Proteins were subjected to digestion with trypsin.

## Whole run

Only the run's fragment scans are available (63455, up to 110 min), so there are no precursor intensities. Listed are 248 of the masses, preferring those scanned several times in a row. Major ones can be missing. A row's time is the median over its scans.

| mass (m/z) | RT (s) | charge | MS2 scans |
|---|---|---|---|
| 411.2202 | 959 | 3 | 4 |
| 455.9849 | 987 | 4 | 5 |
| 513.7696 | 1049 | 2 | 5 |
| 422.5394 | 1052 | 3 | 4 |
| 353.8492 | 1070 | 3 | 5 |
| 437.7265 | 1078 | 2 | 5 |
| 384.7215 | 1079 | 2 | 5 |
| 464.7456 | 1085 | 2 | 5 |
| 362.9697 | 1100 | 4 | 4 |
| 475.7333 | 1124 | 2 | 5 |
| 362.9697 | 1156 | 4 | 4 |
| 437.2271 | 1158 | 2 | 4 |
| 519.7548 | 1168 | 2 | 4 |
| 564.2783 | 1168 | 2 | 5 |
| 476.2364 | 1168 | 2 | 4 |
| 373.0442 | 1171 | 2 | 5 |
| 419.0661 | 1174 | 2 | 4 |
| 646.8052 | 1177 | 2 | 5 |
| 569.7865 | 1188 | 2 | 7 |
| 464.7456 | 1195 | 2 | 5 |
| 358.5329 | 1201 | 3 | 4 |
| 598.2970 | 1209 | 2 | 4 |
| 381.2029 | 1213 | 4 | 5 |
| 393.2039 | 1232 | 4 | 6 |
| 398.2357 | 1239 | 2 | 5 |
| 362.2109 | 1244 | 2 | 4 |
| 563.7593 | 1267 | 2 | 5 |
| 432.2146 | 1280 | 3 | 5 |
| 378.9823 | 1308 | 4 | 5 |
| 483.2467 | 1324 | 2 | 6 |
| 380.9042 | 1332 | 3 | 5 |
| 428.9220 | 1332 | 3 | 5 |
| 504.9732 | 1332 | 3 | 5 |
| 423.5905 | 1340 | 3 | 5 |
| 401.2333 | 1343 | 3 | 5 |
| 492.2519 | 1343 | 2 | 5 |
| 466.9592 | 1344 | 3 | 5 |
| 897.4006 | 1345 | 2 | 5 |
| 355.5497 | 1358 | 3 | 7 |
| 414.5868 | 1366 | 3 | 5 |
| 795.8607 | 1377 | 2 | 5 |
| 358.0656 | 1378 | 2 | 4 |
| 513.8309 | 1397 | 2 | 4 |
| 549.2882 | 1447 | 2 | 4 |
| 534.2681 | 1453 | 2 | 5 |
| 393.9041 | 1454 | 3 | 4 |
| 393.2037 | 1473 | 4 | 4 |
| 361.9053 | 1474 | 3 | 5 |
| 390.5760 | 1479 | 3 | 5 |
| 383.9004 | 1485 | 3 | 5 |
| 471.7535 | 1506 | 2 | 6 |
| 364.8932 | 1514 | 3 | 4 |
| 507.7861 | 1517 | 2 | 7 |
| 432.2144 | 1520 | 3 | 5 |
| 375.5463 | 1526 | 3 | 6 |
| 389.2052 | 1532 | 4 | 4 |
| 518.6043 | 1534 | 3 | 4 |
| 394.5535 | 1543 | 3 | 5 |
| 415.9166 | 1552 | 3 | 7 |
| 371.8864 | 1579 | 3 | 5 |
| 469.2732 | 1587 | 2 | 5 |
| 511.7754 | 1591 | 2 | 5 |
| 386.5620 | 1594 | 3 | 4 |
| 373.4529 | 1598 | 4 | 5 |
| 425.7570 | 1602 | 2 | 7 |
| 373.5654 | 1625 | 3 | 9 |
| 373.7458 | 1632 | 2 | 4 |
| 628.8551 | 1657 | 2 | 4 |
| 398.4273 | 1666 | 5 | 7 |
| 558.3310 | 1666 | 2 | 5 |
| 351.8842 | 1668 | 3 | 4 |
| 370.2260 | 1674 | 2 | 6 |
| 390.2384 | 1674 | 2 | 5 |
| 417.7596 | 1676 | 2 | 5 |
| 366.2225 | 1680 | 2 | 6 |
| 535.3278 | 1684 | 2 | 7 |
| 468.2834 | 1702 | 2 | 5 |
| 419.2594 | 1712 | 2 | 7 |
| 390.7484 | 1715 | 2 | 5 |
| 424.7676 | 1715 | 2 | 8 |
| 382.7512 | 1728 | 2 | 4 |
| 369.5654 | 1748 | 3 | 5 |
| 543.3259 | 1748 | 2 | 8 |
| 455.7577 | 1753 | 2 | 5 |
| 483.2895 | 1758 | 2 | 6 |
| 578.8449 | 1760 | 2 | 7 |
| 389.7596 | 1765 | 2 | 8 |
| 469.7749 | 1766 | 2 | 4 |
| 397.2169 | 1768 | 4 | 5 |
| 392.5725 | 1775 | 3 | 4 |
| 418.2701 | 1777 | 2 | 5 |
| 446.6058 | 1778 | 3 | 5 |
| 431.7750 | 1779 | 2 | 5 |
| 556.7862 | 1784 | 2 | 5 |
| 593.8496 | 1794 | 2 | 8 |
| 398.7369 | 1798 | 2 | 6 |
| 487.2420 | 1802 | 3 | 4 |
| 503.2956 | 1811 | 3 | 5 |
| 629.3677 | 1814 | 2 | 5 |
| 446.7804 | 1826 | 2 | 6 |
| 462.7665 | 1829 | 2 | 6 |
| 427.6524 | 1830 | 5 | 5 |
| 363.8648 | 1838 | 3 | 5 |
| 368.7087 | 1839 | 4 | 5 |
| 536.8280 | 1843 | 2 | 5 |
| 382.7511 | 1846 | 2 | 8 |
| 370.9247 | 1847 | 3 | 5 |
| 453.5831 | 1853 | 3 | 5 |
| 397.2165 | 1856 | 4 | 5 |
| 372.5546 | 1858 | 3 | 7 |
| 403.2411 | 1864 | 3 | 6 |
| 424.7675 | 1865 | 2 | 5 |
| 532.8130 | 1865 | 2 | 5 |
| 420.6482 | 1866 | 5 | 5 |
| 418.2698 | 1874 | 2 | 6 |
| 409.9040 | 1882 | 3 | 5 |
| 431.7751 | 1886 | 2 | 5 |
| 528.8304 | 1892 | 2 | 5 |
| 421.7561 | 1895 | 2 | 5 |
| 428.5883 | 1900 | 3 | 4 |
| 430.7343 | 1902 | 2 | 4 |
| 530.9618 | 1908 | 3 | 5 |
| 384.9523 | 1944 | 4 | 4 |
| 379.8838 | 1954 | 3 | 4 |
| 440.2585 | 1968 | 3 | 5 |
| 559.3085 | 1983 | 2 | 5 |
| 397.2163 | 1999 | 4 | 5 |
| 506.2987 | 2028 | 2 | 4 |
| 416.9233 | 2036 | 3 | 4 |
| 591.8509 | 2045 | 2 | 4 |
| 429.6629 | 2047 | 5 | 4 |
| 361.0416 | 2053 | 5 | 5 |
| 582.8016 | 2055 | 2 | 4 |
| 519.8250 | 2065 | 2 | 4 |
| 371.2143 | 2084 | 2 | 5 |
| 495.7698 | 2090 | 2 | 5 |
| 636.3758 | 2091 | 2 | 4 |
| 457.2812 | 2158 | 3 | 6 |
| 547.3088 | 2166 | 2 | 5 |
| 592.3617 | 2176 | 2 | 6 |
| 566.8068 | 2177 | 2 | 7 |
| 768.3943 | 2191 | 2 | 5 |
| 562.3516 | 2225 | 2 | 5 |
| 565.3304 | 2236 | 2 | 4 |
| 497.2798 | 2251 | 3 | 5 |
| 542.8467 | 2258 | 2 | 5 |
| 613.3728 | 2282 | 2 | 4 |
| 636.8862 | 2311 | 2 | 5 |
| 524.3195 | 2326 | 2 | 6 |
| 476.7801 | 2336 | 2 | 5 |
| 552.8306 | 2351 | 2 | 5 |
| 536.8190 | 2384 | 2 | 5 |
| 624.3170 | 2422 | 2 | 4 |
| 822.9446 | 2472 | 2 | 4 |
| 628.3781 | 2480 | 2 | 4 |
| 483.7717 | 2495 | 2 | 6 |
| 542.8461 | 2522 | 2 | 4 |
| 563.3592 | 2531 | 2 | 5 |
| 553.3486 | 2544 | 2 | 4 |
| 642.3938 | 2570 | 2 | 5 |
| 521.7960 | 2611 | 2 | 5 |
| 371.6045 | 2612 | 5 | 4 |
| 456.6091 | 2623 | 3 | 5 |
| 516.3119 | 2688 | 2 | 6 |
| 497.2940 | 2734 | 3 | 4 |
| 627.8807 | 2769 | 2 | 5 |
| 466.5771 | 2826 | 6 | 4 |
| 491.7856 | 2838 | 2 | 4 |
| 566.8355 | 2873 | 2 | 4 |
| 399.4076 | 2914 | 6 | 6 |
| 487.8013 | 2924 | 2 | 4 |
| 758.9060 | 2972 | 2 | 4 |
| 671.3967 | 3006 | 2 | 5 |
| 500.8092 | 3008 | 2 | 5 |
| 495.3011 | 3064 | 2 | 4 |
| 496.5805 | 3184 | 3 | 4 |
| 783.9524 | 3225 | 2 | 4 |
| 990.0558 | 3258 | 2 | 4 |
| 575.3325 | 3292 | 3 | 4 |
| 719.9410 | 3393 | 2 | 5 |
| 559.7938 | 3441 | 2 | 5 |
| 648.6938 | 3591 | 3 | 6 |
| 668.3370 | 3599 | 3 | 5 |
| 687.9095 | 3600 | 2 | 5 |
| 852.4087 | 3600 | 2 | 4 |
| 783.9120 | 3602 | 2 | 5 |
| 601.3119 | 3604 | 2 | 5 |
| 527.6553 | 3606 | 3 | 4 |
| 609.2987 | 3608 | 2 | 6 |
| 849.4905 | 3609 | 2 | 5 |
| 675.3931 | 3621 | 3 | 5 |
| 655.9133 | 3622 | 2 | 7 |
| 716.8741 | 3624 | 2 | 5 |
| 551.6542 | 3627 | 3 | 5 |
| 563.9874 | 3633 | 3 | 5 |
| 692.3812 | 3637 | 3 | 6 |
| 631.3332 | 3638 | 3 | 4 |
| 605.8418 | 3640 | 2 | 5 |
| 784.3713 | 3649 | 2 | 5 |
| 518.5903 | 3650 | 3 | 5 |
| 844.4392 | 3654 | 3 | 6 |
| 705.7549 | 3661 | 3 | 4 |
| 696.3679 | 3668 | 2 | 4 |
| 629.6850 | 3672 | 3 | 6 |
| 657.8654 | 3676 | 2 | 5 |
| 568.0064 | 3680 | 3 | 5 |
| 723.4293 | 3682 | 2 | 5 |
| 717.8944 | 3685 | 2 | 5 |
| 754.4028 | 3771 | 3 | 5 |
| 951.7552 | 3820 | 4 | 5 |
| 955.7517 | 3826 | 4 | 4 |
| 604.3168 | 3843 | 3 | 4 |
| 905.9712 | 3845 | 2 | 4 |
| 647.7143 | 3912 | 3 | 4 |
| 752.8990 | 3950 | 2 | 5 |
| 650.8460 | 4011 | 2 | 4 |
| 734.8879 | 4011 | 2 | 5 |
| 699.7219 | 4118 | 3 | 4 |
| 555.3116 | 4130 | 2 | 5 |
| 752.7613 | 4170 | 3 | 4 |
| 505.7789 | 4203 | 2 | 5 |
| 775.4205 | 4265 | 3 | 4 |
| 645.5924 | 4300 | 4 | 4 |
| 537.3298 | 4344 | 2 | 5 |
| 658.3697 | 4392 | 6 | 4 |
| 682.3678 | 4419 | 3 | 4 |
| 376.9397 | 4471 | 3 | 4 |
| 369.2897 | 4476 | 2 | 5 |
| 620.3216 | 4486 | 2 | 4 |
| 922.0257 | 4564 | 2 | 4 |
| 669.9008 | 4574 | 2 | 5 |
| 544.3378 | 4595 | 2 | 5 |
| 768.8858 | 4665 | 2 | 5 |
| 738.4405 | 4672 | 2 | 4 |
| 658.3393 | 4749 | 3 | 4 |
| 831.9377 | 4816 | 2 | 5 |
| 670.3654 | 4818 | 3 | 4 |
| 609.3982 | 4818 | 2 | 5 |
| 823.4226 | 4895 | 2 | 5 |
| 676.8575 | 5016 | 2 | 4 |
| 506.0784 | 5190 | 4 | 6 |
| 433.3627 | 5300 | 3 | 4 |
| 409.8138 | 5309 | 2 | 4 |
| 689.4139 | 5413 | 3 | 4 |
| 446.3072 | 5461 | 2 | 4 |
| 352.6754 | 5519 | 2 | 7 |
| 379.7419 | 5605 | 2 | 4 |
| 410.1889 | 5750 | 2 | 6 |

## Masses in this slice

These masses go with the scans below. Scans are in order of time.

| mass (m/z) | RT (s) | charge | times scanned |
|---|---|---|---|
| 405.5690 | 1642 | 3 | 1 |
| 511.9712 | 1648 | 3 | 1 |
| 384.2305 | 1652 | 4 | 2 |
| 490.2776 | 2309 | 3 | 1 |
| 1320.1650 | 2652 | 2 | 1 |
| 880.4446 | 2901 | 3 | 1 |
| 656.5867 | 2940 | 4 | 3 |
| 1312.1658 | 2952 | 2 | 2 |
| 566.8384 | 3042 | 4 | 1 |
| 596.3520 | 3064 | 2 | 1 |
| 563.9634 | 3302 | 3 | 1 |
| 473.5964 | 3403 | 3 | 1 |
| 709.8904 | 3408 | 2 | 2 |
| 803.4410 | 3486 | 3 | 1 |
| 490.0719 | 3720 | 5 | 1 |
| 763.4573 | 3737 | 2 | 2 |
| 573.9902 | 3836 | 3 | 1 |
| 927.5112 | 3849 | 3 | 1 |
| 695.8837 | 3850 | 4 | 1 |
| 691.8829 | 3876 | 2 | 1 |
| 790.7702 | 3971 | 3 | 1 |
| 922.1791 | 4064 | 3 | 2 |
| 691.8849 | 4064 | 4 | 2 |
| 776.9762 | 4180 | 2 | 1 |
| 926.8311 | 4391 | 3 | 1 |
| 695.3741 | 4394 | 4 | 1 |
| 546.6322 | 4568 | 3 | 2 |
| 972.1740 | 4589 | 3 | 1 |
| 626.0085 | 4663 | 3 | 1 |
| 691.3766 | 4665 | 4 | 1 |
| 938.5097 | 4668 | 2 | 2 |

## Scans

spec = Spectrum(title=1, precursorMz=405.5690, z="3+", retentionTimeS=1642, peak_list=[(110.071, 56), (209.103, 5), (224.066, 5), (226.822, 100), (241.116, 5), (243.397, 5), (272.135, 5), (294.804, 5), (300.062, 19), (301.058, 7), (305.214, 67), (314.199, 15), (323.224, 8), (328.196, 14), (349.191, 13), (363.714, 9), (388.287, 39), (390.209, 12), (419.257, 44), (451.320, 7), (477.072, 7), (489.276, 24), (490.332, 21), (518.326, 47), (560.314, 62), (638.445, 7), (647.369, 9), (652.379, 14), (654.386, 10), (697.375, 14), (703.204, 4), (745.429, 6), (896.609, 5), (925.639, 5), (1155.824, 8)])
Peak labels: y3+ (390.209), y4+ (489.276), y5+ (560.314), y6+ (697.375), y6++ (349.191), b1+ (419.257), b2+ (518.326), b3++ (328.196), b4++ (363.714), y2-NH3+ (272.135), a2+ (490.332), internal HA (209.103), imm(H) (110.071), intact tag (305.214)
Leading candidate: [+304.2071]-NVHAVTNR [99%]

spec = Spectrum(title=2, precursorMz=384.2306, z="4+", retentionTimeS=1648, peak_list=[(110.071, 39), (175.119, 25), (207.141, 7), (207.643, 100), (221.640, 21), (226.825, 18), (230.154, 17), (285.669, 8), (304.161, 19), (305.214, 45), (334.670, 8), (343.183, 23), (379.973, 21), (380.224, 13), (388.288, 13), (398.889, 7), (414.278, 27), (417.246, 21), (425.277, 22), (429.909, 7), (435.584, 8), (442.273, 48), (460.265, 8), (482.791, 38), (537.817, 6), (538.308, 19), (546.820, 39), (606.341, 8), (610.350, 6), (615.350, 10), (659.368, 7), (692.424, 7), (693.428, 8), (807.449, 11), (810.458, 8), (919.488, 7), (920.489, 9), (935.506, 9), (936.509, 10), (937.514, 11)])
Peak labels: y1+ (175.119), y2+ (304.161), y3+ (417.246), y4++ (425.277), y5++ (482.791), y6++ (546.820), b1+ (442.273), b1++ (221.640), b2++ (285.669), b3++ (343.183), y6-H2O++ (537.817), y6-NH3++ (538.308), b3-NH3++ (334.670), a1+ (414.278), precursor-NH3++++ (379.973), imm(H) (110.071), intact tag (305.214), precursor-NH3++++ iso1 (380.224)
Leading candidate: [+304.2071]-HQDK[+304.2071]IER [99%]

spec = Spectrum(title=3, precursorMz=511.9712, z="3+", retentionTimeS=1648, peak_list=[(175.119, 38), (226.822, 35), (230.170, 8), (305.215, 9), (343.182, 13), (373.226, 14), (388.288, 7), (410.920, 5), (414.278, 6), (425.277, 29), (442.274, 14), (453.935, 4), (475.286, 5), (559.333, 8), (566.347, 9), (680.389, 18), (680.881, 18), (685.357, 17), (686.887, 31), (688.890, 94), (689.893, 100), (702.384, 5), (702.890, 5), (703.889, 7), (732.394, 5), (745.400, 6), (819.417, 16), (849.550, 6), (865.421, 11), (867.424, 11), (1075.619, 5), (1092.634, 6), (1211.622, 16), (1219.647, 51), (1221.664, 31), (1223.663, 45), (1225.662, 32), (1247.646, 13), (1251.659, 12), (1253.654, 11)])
The same neutral mass as scan 2, at another charge and at about the same time. Shared peaks include that scan's b1+, b3++, y1+ and y4++.
Peak labels: y1+ (175.119), y4+ (849.550), y4++ (425.277), y6+ (1092.634), b1+ (442.274), b3+ (685.357), b3++ (343.182), b4++ (559.333), b6++ (680.389), a1+ (414.278), intact tag (305.215)
Leading candidate: [+304.2071]-HQDK[+304.2071]IER [85%]

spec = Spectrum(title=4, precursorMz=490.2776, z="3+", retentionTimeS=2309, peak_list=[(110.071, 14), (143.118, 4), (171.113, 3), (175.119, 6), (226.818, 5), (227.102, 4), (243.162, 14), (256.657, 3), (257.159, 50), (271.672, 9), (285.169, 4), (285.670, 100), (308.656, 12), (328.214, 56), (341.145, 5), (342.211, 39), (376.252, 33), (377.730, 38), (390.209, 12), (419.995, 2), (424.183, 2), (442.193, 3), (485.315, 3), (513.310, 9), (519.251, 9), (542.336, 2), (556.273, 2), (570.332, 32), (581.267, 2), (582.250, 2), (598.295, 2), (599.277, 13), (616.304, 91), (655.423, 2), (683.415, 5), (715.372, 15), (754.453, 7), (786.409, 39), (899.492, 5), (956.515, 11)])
Peak labels: y1+ (175.119), y3+ (390.209), y4+ (519.251), y5+ (616.304), y5++ (308.656), y6+ (715.372), y7+ (786.409), y8+ (899.492), y9+ (956.515), b1+ (376.252), b2+ (513.310), b2++ (257.159), b3+ (570.332), b3++ (285.670), b4+ (683.415), b4++ (342.211), b5+ (754.453), b5++ (377.730), y5-H2O+ (598.295), y5-NH3+ (599.277), a2+ (485.315), a3+ (542.336), a4+ (655.423), internal GI-CO (143.118), internal GI (171.113), internal PE (227.102), internal PEN (341.145), internal PENT (442.193), imm(H) (110.071)
Leading candidate: [+304.2071]-AHGIAVPENTR [99%]

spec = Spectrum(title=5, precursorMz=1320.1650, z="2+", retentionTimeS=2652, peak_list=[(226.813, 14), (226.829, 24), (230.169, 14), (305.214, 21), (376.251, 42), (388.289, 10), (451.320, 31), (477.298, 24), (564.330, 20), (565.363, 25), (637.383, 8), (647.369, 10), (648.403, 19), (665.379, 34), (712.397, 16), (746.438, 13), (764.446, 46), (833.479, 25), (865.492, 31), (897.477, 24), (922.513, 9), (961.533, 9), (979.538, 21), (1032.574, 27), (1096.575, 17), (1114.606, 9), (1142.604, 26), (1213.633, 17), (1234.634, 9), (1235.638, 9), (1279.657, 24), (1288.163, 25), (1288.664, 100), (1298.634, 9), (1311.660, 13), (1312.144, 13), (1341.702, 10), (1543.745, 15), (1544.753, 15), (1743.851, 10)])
Peak labels: y1+ (451.320), y2+ (565.363), y3+ (712.397), y5+ (897.477), y7+ (1096.575), y9+ (1298.634), b1+ (376.251), b2+ (477.298), b3+ (564.330), b4+ (665.379), b5+ (764.446), b6+ (865.492), b7+ (922.513), b8+ (979.538), b9+ (1142.604), b10+ (1213.633), b11+ (1341.702), b13+ (1543.745), y3-CH4SO+ (648.403), y5-CH4SO+ (833.479), y7-CH4SO+ (1032.574), y9-CH4SO+ (1234.634), b4-H2O+ (647.369), b5-H2O+ (746.438), b8-H2O+ (961.533), a4+ (637.383), a9+ (1114.606), precursor-CH4SO++ (1288.163), precursor-NH3++ (1311.660), intact tag (305.214), y9-CH4SO+ iso1 (1235.638), b13+ iso1 (1544.753)
Leading candidate: [+304.2071]-ATSTVTGGYAQSDAQGQM[+15.9949]NK[+304.2071] [99%]

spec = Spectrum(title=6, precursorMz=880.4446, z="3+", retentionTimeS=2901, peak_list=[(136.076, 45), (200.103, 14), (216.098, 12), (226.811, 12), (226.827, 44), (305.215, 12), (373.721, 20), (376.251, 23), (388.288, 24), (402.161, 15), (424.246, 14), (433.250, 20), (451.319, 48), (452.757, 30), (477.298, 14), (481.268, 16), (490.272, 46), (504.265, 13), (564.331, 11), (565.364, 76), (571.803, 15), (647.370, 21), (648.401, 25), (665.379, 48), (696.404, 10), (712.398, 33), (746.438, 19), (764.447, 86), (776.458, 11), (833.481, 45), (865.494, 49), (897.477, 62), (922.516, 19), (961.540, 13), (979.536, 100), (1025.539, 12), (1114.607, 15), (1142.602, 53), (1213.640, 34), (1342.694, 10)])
The same neutral mass as scan 5, at another charge, but 4 min later. Recurring here: scan 5's b7+, b8+, b9+, b10+, y1+, y2+, y3+ and y5+.
Peak labels: y1+ (451.319), y2+ (565.364), y3+ (712.398), y5+ (897.477), y6+ (1025.539), b1+ (376.251), b2+ (477.298), b3+ (564.331), b4+ (665.379), b5+ (764.447), b6+ (865.494), b7+ (922.516), b8+ (979.536), b9+ (1142.602), b10+ (1213.640), y3-CH4SO+ (648.401), y4-CH4SO+ (776.458), y5-CH4SO+ (833.481), y6-CH4SO+ (961.540), b4-H2O+ (647.370), b5-H2O+ (746.438), a9+ (1114.607), internal AQ (200.103), internal QS (216.098), internal AQSD (402.161), imm(Y) (136.076), intact tag (305.215)
Leading candidate: [+304.2071]-ATSTVTGGYAQSDAQGQM[+15.9949]NK[+304.2071] [99%]

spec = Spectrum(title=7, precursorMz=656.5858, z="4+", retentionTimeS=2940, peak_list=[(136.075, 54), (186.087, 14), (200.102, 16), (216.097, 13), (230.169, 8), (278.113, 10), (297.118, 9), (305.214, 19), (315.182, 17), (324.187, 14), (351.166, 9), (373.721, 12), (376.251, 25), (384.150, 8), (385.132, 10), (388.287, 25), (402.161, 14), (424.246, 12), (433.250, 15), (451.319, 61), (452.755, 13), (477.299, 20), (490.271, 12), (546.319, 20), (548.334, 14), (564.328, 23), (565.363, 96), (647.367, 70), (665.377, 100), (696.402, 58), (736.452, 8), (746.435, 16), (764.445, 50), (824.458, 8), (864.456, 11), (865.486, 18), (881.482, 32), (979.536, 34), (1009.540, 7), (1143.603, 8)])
Against scan 6, the neutral mass is about 16.00 Da lighter. The peaks in common include that scan's b2+, b3+, b4+, b5+, b6+, b8+, y1+ and y2+. Shifted by that mass: scan 6's y3+ to 696.402, y5+ to 881.482, y6+ to 1009.540.
Peak labels: y1+ (451.319), y2+ (565.363), y3+ (696.402), y4+ (824.458), y5+ (881.482), y6+ (1009.540), b1+ (376.251), b2+ (477.299), b3+ (564.328), b4+ (665.377), b5+ (764.445), b6+ (865.486), b8+ (979.536), y2-NH3+ (548.334), y5-NH3+ (864.456), b3-H2O+ (546.319), b4-H2O+ (647.367), b5-H2O+ (746.435), a5+ (736.452), internal QG (186.087), internal AQ (200.102), internal QS (216.097), internal GGY (278.113), internal AQSD (402.161), imm(Y) (136.075), intact tag (305.214)
Leading candidate: [+304.2071]-ATSTVTGGYAQSDAQGQMNK[+304.2071] [99%]

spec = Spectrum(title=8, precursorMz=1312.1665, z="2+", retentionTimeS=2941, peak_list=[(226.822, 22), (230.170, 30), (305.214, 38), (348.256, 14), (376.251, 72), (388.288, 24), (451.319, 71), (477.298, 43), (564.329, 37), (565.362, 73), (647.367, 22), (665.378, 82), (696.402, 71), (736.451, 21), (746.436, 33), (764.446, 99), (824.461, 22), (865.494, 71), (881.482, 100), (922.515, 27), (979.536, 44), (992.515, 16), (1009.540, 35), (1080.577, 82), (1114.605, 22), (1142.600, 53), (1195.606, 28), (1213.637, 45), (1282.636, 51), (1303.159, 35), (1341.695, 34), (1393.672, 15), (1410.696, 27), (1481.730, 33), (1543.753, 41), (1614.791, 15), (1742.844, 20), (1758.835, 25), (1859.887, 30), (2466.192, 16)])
The same neutral mass as scan 7, in a different charge state and at about the same time. Shared peaks include scan 7's b6+, b8+, y1+, y2+, y3+, y4+, y5+ and y6+.
Peak labels: y1+ (451.319), y2+ (565.362), y3+ (696.402), y4+ (824.461), y5+ (881.482), y6+ (1009.540), y7+ (1080.577), y8+ (1195.606), y9+ (1282.636), y10+ (1410.696), y11+ (1481.730), y14+ (1758.835), y15+ (1859.887), b1+ (376.251), b2+ (477.298), b3+ (564.329), b4+ (665.378), b5+ (764.446), b6+ (865.494), b7+ (922.515), b8+ (979.536), b9+ (1142.600), b10+ (1213.637), b11+ (1341.695), b13+ (1543.753), b14+ (1614.791), b15+ (1742.844), y6-NH3+ (992.515), y10-NH3+ (1393.672), b4-H2O+ (647.367), b5-H2O+ (746.436), a1+ (348.256), a5+ (736.451), a9+ (1114.605), precursor-H2O++ (1303.159), intact tag (305.214)
Leading candidate: [+304.2071]-ATSTVTGGYAQSDAQGQMNK[+304.2071] [99%]

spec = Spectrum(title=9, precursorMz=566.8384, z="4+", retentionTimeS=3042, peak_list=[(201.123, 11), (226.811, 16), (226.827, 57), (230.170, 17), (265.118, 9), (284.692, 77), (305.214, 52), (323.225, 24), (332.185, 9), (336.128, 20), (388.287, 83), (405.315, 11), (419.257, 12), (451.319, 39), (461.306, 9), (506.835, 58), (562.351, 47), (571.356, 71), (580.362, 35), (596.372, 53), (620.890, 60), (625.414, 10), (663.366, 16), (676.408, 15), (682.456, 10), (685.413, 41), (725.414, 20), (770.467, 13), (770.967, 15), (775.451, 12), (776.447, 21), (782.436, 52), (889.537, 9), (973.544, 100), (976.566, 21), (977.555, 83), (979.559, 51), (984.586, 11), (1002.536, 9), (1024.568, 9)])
Peak labels: y1+ (451.319), y2+ (580.362), y3++ (506.835), y4++ (571.356), y5++ (620.890), y6++ (685.413), y8++ (770.467), b2+ (596.372), b3+ (725.414), b4+ (782.436), b6+ (1024.568), y2-H2O+ (562.351), y6-H2O++ (676.408), a1+ (405.315), intact tag (305.214), y8++ iso1 (770.967)
Leading candidate: K[+304.2071]YEGLEVEK[+304.2071]EK[+304.2071] [99%]

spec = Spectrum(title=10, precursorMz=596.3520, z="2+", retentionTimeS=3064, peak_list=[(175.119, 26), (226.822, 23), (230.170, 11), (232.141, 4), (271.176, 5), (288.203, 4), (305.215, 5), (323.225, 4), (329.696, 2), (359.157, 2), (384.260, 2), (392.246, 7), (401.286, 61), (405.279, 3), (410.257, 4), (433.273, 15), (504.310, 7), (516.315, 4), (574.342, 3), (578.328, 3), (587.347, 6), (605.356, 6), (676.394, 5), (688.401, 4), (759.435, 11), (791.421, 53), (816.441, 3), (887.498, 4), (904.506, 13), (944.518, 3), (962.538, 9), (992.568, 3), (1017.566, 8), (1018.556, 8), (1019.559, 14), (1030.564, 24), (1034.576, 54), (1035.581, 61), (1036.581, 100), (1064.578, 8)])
Peak labels: y1+ (175.119), y2+ (288.203), y3+ (401.286), y4+ (516.315), y5+ (587.347), y6+ (688.401), y7+ (759.435), b1+ (433.273), b2+ (504.310), b3+ (605.356), b4+ (676.394), b5+ (791.421), b6+ (904.506), y2-NH3+ (271.176), y3-NH3+ (384.260), a1+ (405.279), internal ATAD (359.157), intact tag (305.215)
Leading candidate: [+304.2071]-QATADILR [99%]

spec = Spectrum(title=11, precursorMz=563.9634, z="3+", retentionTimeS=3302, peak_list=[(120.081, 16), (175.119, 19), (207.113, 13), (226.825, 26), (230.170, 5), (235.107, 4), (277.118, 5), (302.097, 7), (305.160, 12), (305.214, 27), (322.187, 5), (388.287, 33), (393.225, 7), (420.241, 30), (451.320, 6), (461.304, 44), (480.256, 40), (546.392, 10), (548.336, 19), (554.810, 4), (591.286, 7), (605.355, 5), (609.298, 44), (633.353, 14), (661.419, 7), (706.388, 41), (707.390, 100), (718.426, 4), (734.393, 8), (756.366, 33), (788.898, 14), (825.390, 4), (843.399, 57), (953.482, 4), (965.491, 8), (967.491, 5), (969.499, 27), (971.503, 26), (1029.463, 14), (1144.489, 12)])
Peak labels: y1+ (175.119), y2+ (322.187), y3+ (393.225), y4+ (480.256), y5+ (609.298), y6+ (756.366), y7+ (843.399), y9+ (1029.463), y10+ (1144.489), y11++ (788.898), b2+ (546.392), b3+ (661.419), y2-NH3+ (305.160), y5-H2O+ (591.286), y7-H2O+ (825.390), internal DGE (302.097), internal K[+304.2071]DG (605.355), imm(F) (120.081), intact tag (305.214)
Leading candidate: IK[+304.2071]DGESFESAFR [99%]

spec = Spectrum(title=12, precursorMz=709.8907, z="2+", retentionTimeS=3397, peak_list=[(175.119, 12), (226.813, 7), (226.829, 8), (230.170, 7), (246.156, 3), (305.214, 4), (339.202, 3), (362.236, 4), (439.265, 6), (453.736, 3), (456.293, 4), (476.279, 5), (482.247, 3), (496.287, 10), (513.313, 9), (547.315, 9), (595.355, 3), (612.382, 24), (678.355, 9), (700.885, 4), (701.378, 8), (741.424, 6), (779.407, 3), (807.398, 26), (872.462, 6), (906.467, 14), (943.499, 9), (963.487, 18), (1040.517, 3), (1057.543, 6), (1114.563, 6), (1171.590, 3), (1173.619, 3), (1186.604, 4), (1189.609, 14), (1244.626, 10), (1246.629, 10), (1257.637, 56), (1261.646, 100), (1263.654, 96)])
Peak labels: y1+ (175.119), y2+ (246.156), y4+ (456.293), y5+ (513.313), y6+ (612.382), y7+ (741.424), y8+ (872.462), y9+ (943.499), y10+ (1057.543), b1+ (362.236), b2+ (476.279), b3+ (547.315), b4+ (678.355), b5+ (807.398), b6+ (906.467), b7+ (963.487), b9+ (1173.619), y4-NH3+ (439.265), y5-NH3+ (496.287), y6-NH3+ (595.355), y10-NH3+ (1040.517), a5+ (779.407), precursor-H2O++ (700.885), precursor-NH3++ (701.378), internal GPLA (339.202), intact tag (305.214)
Leading candidate: [+304.2071]-GNAMEVGPLAR [99%]

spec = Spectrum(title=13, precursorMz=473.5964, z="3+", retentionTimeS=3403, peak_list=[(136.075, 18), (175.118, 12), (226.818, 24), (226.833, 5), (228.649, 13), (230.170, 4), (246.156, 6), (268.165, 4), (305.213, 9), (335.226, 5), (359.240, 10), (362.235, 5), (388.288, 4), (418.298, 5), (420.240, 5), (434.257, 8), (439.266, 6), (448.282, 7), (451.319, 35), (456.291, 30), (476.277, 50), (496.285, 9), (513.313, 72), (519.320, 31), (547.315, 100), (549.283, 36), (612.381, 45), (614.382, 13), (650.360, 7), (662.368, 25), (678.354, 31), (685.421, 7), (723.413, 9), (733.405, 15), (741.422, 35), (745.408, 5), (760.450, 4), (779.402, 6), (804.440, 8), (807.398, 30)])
The same neutral mass as scan 12, in a different charge state and at about the same time. Shared peaks include that scan's b4+, b5+, y1+, y2+, y4+, y5+, y6+ and y7+.
Peak labels: y1+ (175.118), y2+ (246.156), y3+ (359.240), y4+ (456.291), y4++ (228.649), y5+ (513.313), y6+ (612.381), y7+ (741.422), b1+ (362.235), b2+ (476.277), b3+ (547.315), b4+ (678.354), b5+ (807.398), y4-NH3+ (439.266), y5-NH3+ (496.285), y7-H2O+ (723.413), a2+ (448.282), a3+ (519.320), a4+ (650.360), a5+ (779.402), internal GPL (268.165), intact tag (305.213)
Leading candidate: [+304.2071]-GNAMEVGPLAR [99%]

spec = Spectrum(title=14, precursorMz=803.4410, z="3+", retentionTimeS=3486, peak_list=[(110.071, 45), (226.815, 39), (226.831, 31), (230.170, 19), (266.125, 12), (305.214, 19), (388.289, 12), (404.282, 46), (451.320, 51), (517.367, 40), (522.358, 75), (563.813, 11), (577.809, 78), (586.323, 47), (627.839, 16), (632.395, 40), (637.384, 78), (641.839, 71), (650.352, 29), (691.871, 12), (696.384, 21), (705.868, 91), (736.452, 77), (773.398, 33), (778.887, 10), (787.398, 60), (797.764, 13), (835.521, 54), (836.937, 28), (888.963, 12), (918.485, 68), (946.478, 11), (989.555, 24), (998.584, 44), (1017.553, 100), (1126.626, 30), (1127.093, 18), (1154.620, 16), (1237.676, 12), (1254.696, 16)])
Peak labels: y1+ (451.320), y2+ (522.358), y3+ (637.384), y4+ (736.452), y5+ (835.521), y6+ (998.584), y8+ (1254.696), y9++ (696.384), y13++ (888.963), y14++ (946.478), b1+ (404.282), b2+ (517.367), b3+ (632.395), b6+ (918.485), b7+ (1017.553), b8+ (1154.620), b8++ (577.809), b9++ (641.839), b10++ (705.868), b11++ (787.398), b12++ (836.937), y8-NH3+ (1237.676), b11-NH3++ (778.887), a7+ (989.555), precursor-NH3+++ (797.764), internal HQ (266.125), imm(H) (110.071), intact tag (305.214)
Leading candidate: [+304.2071]-VIN[+0.9840]GDNVHQQYVVDAK[+304.2071] [99%]

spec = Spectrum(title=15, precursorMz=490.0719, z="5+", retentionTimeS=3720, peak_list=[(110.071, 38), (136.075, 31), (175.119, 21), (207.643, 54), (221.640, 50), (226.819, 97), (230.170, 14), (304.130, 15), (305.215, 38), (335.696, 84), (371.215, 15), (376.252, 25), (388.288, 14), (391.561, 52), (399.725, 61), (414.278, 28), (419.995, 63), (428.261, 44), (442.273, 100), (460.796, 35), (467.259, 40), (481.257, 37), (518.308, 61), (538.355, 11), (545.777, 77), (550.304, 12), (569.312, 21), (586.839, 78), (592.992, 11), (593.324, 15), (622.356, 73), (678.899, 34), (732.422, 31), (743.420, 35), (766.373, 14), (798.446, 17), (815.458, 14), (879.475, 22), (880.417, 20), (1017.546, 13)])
Peak labels: y1+ (175.119), y5++ (460.796), y6++ (518.308), y7++ (586.839), y7+++ (391.561), y8++ (622.356), y9++ (678.899), y10++ (743.420), y11+++ (550.304), y12+++ (569.312), y13+++ (592.992), b1+ (442.273), b1++ (221.640), b3++ (335.696), b4++ (371.215), b5+ (798.446), b5++ (399.725), b6++ (481.257), b7++ (545.777), a1+ (414.278), imm(H) (110.071), imm(Y) (136.075), intact tag (305.215), y13+++ iso1 (593.324)
Leading candidate: [+304.2071]-HLDAGYELAHDIAK[+304.2071]ER [99%]

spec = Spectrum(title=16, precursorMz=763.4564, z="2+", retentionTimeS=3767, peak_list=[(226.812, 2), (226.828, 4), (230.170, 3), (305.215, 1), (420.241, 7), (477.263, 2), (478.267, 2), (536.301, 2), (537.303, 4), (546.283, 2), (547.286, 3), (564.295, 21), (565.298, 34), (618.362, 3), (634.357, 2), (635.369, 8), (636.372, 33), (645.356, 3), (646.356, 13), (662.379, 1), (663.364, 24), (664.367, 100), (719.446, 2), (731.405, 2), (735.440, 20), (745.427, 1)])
Peak labels: intact tag (305.215)
Leading candidate: [+304.2071]-NIIEEATK[+304.2071] [60%]

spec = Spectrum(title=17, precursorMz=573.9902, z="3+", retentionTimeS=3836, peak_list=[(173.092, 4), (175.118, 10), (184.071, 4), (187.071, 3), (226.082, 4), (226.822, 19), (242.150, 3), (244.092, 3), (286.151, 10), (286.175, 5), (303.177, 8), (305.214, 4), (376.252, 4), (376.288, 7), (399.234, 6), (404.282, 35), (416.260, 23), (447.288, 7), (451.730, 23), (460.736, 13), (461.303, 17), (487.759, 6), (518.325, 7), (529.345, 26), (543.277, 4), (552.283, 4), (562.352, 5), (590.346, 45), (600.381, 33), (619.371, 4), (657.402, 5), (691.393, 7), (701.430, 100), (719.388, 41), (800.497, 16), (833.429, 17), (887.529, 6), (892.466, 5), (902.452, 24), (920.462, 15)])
Peak labels: y1+ (175.118), y2+ (303.177), y3+ (416.260), y4+ (529.345), y5+ (600.381), y6+ (701.430), y7+ (800.497), y8+ (887.529), b1+ (404.282), b2+ (461.303), b3+ (590.346), b4+ (719.388), b5+ (833.429), b6+ (920.462), y2-NH3+ (286.151), y3-NH3+ (399.234), b6-H2O+ (902.452), a1+ (376.288), a3+ (562.352), a4+ (691.393), a6+ (892.466), internal TA (173.092), internal GE (187.071), internal EN-H2O (226.082), internal IQ (242.150), internal EN (244.092), internal TAI (286.175), intact tag (305.214)
Leading candidate: [+304.2071]-VGEENSVTAIIQR [99%]

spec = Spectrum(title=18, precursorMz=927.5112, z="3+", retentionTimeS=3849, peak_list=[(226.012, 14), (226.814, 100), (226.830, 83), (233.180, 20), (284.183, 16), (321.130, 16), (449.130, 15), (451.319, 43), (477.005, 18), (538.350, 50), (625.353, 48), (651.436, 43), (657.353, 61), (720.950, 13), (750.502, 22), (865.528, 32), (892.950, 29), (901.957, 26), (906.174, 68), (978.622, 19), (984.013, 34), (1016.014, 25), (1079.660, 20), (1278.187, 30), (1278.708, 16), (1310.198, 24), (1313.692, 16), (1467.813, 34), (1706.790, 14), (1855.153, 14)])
Peak labels: y1+ (451.319), y2+ (538.350), y3+ (651.436), y4+ (750.502), y5+ (865.528), y6+ (978.622), y7+ (1079.660), y11+ (1467.813), b6+ (1313.692), b6++ (657.353), b11++ (901.957), b13++ (1016.014), b11-H2O++ (892.950), precursor-CH4SO+++ (906.174)
Leading candidate: [+304.2071]-EK[+304.2071]GQM[+15.9949]N[+0.9840]TSAETIDVLSK[+304.2071] [85%]; or [+304.2071]-EK[+304.2071]GQ[+0.9840]M[+15.9949]NTSAETIDVLSK[+304.2071] [15%]
The site of the modification is ambiguous.

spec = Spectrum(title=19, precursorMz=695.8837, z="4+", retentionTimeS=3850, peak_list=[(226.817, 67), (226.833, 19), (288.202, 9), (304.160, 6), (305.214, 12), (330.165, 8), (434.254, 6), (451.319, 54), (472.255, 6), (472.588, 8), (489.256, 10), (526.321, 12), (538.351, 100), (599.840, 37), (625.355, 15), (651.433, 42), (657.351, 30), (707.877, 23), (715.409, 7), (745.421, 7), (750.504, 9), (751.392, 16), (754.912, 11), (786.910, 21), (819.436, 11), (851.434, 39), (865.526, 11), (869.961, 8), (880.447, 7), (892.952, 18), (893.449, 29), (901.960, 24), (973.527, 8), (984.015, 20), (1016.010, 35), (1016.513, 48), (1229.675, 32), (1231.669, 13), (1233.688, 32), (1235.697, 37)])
The same neutral mass as scan 18, at another charge and at about the same time. Shared peaks include scan 18's b6++, b11++, b13++, y1+, y2+, y3+, y4+ and y5+.
Peak labels: y1+ (451.319), y2+ (538.351), y3+ (651.433), y4+ (750.504), y5+ (865.526), b1+ (434.254), b4++ (526.321), b5++ (599.840), b6++ (657.351), b7++ (707.877), b8++ (751.392), b9++ (786.910), b10++ (851.434), b11++ (901.960), b13++ (1016.010), b11-H2O++ (892.952), b11-NH3++ (893.449), internal TID (330.165), intact tag (305.214), b13++ iso1 (1016.513)
Leading candidate: [+304.2071]-EK[+304.2071]GQM[+15.9949]N[+0.9840]TSAETIDVLSK[+304.2071] [98%]

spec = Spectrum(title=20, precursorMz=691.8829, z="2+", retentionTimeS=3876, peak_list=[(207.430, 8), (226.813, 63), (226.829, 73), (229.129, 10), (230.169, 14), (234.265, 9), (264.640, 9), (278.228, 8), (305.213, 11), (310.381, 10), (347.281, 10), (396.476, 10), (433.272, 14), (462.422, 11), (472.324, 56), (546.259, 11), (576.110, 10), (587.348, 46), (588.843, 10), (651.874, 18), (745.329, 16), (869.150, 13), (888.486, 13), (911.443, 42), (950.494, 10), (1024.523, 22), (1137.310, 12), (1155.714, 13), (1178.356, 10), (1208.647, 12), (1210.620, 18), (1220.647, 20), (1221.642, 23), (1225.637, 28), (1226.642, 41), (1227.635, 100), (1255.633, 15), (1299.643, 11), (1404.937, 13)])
Peak labels: y4+ (472.324), y5+ (587.348), y8+ (950.494), b1+ (433.272), b5+ (911.443), b6+ (1024.523), b8+ (1208.647), y2-NH3+ (229.129), intact tag (305.213)
Leading candidate: [+304.2071]-QFTDDLIAR [99%]

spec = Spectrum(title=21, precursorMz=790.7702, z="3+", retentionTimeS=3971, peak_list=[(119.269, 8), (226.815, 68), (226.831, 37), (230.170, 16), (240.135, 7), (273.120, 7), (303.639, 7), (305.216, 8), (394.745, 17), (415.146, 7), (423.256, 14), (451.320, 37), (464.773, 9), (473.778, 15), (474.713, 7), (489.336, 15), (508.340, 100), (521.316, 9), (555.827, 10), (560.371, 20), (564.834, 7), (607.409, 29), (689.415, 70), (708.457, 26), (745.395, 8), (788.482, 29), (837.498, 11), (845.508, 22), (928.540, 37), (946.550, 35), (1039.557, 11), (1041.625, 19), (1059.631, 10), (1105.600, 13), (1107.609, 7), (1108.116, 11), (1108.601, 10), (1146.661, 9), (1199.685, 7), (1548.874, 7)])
Peak labels: y1+ (451.320), y2+ (508.340), y3+ (607.409), y4+ (708.457), y5+ (837.498), y7+ (1039.557), b2+ (489.336), b3+ (560.371), b4+ (689.415), b5+ (788.482), b6+ (845.508), b7+ (946.550), b8+ (1059.631), b9+ (1146.661), b7-H2O+ (928.540), b8-H2O+ (1041.625), b10-H2O+ (1199.685), internal SAN (273.120), intact tag (305.216)
Leading candidate: [+304.2071]-AIAQ[+0.9840]VGTISANSDETVGK[+304.2071] [99%]

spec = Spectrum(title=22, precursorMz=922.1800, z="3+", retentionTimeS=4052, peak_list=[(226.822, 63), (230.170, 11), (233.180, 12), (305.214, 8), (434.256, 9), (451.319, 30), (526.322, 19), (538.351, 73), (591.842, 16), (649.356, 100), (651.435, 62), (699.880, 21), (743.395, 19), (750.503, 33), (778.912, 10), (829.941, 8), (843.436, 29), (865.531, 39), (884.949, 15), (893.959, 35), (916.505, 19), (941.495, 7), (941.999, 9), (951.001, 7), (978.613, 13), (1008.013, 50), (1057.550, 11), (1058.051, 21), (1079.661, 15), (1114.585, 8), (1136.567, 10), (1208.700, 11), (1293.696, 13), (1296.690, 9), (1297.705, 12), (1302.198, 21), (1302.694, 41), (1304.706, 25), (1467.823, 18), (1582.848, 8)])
Against scan 19, the neutral mass is about 15.99 Da lighter. The peaks in common include scan 19's b1+, b4++, y1+, y2+, y3+, y4+ and y5+. Moved by the same mass, divided by the ion's charge: that scan's b5++ to 591.842, b6++ to 649.356, b7++ to 699.880, b8++ to 743.395, b9++ to 778.912.
Peak labels: y1+ (451.319), y2+ (538.351), y3+ (651.435), y4+ (750.503), y5+ (865.531), y6+ (978.613), y7+ (1079.661), y8+ (1208.700), y11+ (1467.823), y12+ (1582.848), b1+ (434.256), b4++ (526.322), b5++ (591.842), b6+ (1297.705), b6++ (649.356), b7++ (699.880), b8++ (743.395), b9++ (778.912), b10++ (843.436), b11++ (893.959), b13++ (1008.013), b14++ (1057.550), b11-H2O++ (884.949), b12-H2O++ (941.495), precursor-NH3+++ (916.505), intact tag (305.214), b12-H2O++ iso1 (941.999), b14++ iso1 (1058.051)
Leading candidate: [+304.2071]-EK[+304.2071]GQMN[+0.9840]TSAETIDVLSK[+304.2071] [99%]

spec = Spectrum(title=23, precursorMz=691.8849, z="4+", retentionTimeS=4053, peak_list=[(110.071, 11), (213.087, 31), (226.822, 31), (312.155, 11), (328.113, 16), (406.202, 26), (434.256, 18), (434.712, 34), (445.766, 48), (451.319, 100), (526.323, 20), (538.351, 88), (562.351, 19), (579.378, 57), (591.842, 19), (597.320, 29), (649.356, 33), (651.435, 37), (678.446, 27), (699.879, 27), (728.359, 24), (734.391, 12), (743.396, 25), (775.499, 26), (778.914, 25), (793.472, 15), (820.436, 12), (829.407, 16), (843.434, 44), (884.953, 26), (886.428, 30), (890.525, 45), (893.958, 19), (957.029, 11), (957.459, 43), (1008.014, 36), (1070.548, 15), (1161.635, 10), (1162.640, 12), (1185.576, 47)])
The same neutral mass as scan 22, in a different charge state and at about the same time. The peaks in common include scan 22's b8++, b9++, b10++, b11++, b13++, y1+, y2+ and y3+.
Peak labels: y1+ (451.319), y2+ (538.351), y3+ (651.435), b1+ (434.256), b4++ (526.323), b5++ (591.842), b6++ (649.356), b7++ (699.879), b8++ (743.396), b9++ (778.914), b10++ (843.434), b11++ (893.958), b13++ (1008.014), b8-H2O++ (734.391), b11-H2O++ (884.953)
Leading candidate: [+304.2071]-EK[+304.2071]GQMN[+0.9840]TSAETIDVLSK[+304.2071] [98%]

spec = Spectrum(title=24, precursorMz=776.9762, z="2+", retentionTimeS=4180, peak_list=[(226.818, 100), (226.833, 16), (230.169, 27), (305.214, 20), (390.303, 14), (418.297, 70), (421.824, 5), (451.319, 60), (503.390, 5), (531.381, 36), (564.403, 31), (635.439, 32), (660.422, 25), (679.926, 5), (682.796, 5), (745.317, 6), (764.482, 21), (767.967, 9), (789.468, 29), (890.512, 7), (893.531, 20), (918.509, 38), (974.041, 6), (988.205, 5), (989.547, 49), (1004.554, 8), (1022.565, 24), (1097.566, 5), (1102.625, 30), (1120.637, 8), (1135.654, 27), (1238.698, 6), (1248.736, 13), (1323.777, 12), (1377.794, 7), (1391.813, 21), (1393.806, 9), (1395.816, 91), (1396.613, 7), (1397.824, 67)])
Peak labels: y1+ (451.319), y2+ (564.403), y3+ (635.439), y4+ (764.482), y5+ (893.531), y6+ (1022.565), y7+ (1135.654), b1+ (418.297), b2+ (531.381), b3+ (660.422), b4+ (789.468), b5+ (918.509), b6+ (989.547), b7+ (1102.625), y6-H2O+ (1004.554), a1+ (390.303), a2+ (503.390), a5+ (890.512), precursor-H2O++ (767.967), intact tag (305.214)
Leading candidate: [+304.2071]-LIEEEALK[+304.2071] [99%]

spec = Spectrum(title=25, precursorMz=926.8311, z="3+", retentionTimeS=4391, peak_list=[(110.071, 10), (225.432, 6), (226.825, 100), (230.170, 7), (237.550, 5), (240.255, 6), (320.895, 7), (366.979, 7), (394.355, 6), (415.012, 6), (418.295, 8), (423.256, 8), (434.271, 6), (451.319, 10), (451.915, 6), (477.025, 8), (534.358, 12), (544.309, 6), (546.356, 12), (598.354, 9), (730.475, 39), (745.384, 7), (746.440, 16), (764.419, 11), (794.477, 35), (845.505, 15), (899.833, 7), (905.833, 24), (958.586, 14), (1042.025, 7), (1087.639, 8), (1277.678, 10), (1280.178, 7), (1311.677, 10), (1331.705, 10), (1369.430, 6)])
Peak labels: y1+ (451.319), y2+ (598.354), y4+ (794.477), b1+ (418.295), b2+ (546.356), b4+ (746.440), b5+ (845.505), b6+ (958.586), b7+ (1087.639), b9+ (1331.705), y2-CH4SO+ (534.358), y4-CH4SO+ (730.475), imm(H) (110.071)
Leading candidate: [+304.2071]-LQAEVLEEDLNTTSHPVM[+15.9949]K[+304.2071] [99%]

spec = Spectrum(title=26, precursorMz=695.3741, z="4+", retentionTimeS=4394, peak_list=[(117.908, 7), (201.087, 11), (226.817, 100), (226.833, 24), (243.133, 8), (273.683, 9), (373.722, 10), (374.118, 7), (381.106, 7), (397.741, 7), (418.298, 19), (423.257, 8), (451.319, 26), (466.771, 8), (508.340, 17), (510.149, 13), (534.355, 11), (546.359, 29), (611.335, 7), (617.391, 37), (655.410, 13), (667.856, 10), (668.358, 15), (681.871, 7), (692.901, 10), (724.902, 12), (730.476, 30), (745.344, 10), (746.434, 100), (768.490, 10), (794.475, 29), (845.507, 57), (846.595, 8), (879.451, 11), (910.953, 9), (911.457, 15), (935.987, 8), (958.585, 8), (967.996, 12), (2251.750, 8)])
Same neutral mass as scan 25, in a different charge state and at about the same time. Shared peaks include that scan's b1+, b2+, b4+, b5+, b6+, y1+ and y4+.
Peak labels: y1+ (451.319), y4+ (794.475), y4++ (397.741), y9++ (667.856), y13++ (910.953), b1+ (418.298), b2+ (546.359), b3+ (617.391), b4+ (746.434), b5+ (845.507), b6+ (958.585), y2-CH4SO+ (534.355), y4-CH4SO+ (730.476), internal AE (201.087), internal LE (243.133), internal EED (374.118), y9++ iso1 (668.358), y13++ iso1 (911.457)
Leading candidate: [+304.2071]-LQAEVLEEDLNTTSHPVM[+15.9949]K[+304.2071] [99%]

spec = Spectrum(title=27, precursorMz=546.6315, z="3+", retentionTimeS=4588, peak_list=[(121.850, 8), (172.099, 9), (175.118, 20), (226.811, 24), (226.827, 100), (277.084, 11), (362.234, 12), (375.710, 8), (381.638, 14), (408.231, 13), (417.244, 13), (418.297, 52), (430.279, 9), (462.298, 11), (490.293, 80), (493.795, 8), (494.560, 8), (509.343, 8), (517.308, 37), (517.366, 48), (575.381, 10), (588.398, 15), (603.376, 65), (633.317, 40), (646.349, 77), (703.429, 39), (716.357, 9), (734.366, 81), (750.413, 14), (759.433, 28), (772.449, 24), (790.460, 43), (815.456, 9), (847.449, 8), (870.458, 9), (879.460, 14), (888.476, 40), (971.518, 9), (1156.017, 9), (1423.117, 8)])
Peak labels: y1+ (175.118), y4+ (430.279), y5+ (517.308), y6+ (646.349), y7+ (759.433), y8+ (888.476), b1+ (362.234), b2+ (490.293), b3+ (603.376), b4+ (750.413), b5+ (879.460), y8-H2O+ (870.458), y9-CH4SO+ (971.518), b5-CH4SO+ (815.456), a2+ (462.298), a3+ (575.381), internal M[+15.9949]E (277.084)
Leading candidate: [+304.2071]-GQLM[+15.9949]EIESALAR [99%]

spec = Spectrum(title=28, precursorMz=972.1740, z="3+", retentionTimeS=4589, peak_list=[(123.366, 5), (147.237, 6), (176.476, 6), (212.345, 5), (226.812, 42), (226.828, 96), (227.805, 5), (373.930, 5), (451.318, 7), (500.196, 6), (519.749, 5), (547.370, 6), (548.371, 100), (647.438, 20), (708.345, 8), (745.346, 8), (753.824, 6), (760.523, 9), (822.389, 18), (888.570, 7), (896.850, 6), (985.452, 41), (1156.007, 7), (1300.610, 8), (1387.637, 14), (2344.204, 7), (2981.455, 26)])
Peak labels: y1+ (451.318), y2+ (548.371), y3+ (647.438), y4+ (760.523), b4+ (708.345), b5+ (822.389), b6+ (985.452), b9+ (1300.610), b10+ (1387.637)
Leading candidate: [+304.2071]-DSNSNYPFASPEGEAGVQLVPK[+304.2071] [90%]

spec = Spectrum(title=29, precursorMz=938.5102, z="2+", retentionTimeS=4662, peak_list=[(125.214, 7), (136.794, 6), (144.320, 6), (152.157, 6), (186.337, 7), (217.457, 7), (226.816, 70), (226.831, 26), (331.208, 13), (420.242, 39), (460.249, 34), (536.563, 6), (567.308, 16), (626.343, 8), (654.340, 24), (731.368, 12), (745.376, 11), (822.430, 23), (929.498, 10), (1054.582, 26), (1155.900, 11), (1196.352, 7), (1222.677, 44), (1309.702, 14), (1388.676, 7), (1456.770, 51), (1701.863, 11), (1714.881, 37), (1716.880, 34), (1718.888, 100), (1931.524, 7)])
Peak labels: y3+ (331.208), y4+ (460.249), y7+ (731.368), y10+ (1054.582), y12+ (1222.677), y13+ (1309.702), y14+ (1456.770), b1+ (420.242), b2+ (567.308), b3+ (654.340), b5+ (822.430), a3+ (626.343), precursor-H2O++ (929.498)
Leading candidate: [+304.2071]-DFSPAPIIGVDEVGR [99%]

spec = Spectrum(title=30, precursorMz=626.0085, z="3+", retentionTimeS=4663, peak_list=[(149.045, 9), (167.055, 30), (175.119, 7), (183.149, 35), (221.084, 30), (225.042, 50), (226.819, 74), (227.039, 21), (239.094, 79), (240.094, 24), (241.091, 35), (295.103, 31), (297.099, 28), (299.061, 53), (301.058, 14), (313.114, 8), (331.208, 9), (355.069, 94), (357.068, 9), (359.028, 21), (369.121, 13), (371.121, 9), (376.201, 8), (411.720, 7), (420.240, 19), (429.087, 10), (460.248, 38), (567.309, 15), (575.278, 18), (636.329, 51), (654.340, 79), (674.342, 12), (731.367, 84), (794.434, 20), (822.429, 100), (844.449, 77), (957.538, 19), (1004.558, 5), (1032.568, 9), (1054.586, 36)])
Same neutral mass as scan 29, at another charge and at about the same time. The peaks in common include scan 29's b1+, b2+, b3+, b5+, y3+, y4+, y7+ and y10+.
Peak labels: y1+ (175.119), y3+ (331.208), y4+ (460.248), y5+ (575.278), y6+ (674.342), y7+ (731.367), y8+ (844.449), y9+ (957.538), y10+ (1054.586), b1+ (420.240), b2+ (567.309), b3+ (654.340), b5+ (822.429), b7+ (1032.568), b3-H2O+ (636.329), a5+ (794.434)
Leading candidate: [+304.2071]-DFSPAPIIGVDEVGR [99%]

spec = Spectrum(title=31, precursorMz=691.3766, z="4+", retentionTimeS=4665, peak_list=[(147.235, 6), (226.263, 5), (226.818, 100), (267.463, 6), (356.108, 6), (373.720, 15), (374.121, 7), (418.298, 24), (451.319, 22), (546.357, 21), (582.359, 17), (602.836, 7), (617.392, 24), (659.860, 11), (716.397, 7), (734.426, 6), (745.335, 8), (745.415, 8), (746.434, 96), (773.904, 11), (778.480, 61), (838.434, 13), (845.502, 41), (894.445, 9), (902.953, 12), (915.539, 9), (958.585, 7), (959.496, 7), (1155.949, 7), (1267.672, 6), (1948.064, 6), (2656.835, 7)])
Relative to scan 26, the neutral mass is about 15.99 Da lighter. Recurring here: scan 26's b1+, b2+, b3+, b4+, b5+, b6+ and y1+. Shifted by that mass, divided by the ion's charge: that scan's y4+ to 778.480, y9++ to 659.860, y13++ to 902.953.
Peak labels: y1+ (451.319), y2+ (582.359), y4+ (778.480), y5+ (915.539), y8++ (602.836), y9++ (659.860), y10++ (716.397), y12++ (838.434), y13++ (902.953), y14++ (959.496), b1+ (418.298), b2+ (546.357), b3+ (617.392), b4+ (746.434), b5+ (845.502), b6+ (958.585), y13-NH3++ (894.445), internal EED-H2O (356.108), internal EED (374.121)
Leading candidate: [+304.2071]-LQAEVLEEDLNTTSHPVMK[+304.2071] [99%]

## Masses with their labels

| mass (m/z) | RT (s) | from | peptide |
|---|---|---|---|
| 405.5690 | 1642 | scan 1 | [+304.2071]-NVHAVTNR |
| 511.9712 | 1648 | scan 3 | [+304.2071]-HQDK[+304.2071]IER |
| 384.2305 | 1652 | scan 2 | [+304.2071]-HQDK[+304.2071]IER |
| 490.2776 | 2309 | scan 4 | [+304.2071]-AHGIAVPENTR |
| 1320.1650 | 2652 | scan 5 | [+304.2071]-ATSTVTGGYAQSDAQGQM[+15.9949]NK[+304.2071] |
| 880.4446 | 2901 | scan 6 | [+304.2071]-ATSTVTGGYAQSDAQGQM[+15.9949]NK[+304.2071] |
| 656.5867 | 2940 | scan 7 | [+304.2071]-ATSTVTGGYAQSDAQGQMNK[+304.2071] |
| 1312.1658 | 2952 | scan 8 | [+304.2071]-ATSTVTGGYAQSDAQGQMNK[+304.2071] |
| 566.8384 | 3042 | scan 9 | K[+304.2071]YEGLEVEK[+304.2071]EK[+304.2071] |
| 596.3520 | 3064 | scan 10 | [+304.2071]-QATADILR |
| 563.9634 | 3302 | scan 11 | IK[+304.2071]DGESFESAFR |
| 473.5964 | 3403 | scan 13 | [+304.2071]-GNAMEVGPLAR |
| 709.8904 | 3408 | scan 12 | [+304.2071]-GNAMEVGPLAR |
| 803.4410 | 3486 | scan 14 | [+304.2071]-VIN[+0.9840]GDNVHQQYVVDAK[+304.2071] |
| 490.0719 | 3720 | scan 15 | [+304.2071]-HLDAGYELAHDIAK[+304.2071]ER |
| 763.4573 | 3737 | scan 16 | [+304.2071]-NIIEEATK[+304.2071] (uncertain) |
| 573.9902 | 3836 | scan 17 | [+304.2071]-VGEENSVTAIIQR |
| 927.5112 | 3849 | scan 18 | [+304.2071]-EK[+304.2071]GQM[+15.9949]N[+0.9840]TSAETIDVLSK[+304.2071] (site uncertain) |
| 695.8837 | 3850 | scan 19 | [+304.2071]-EK[+304.2071]GQM[+15.9949]N[+0.9840]TSAETIDVLSK[+304.2071] |
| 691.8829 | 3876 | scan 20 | [+304.2071]-QFTDDLIAR |
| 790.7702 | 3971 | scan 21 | [+304.2071]-AIAQ[+0.9840]VGTISANSDETVGK[+304.2071] |
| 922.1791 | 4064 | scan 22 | [+304.2071]-EK[+304.2071]GQMN[+0.9840]TSAETIDVLSK[+304.2071] |
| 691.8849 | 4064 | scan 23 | [+304.2071]-EK[+304.2071]GQMN[+0.9840]TSAETIDVLSK[+304.2071] |
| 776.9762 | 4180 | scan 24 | [+304.2071]-LIEEEALK[+304.2071] |
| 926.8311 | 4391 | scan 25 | [+304.2071]-LQAEVLEEDLNTTSHPVM[+15.9949]K[+304.2071] |
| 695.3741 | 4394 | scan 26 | [+304.2071]-LQAEVLEEDLNTTSHPVM[+15.9949]K[+304.2071] |
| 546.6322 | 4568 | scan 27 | [+304.2071]-GQLM[+15.9949]EIESALAR |
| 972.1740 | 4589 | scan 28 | [+304.2071]-DSNSNYPFASPEGEAGVQLVPK[+304.2071] |
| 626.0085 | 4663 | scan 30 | [+304.2071]-DFSPAPIIGVDEVGR |
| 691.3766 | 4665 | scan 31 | [+304.2071]-LQAEVLEEDLNTTSHPVMK[+304.2071] |
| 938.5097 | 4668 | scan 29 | [+304.2071]-DFSPAPIIGVDEVGR |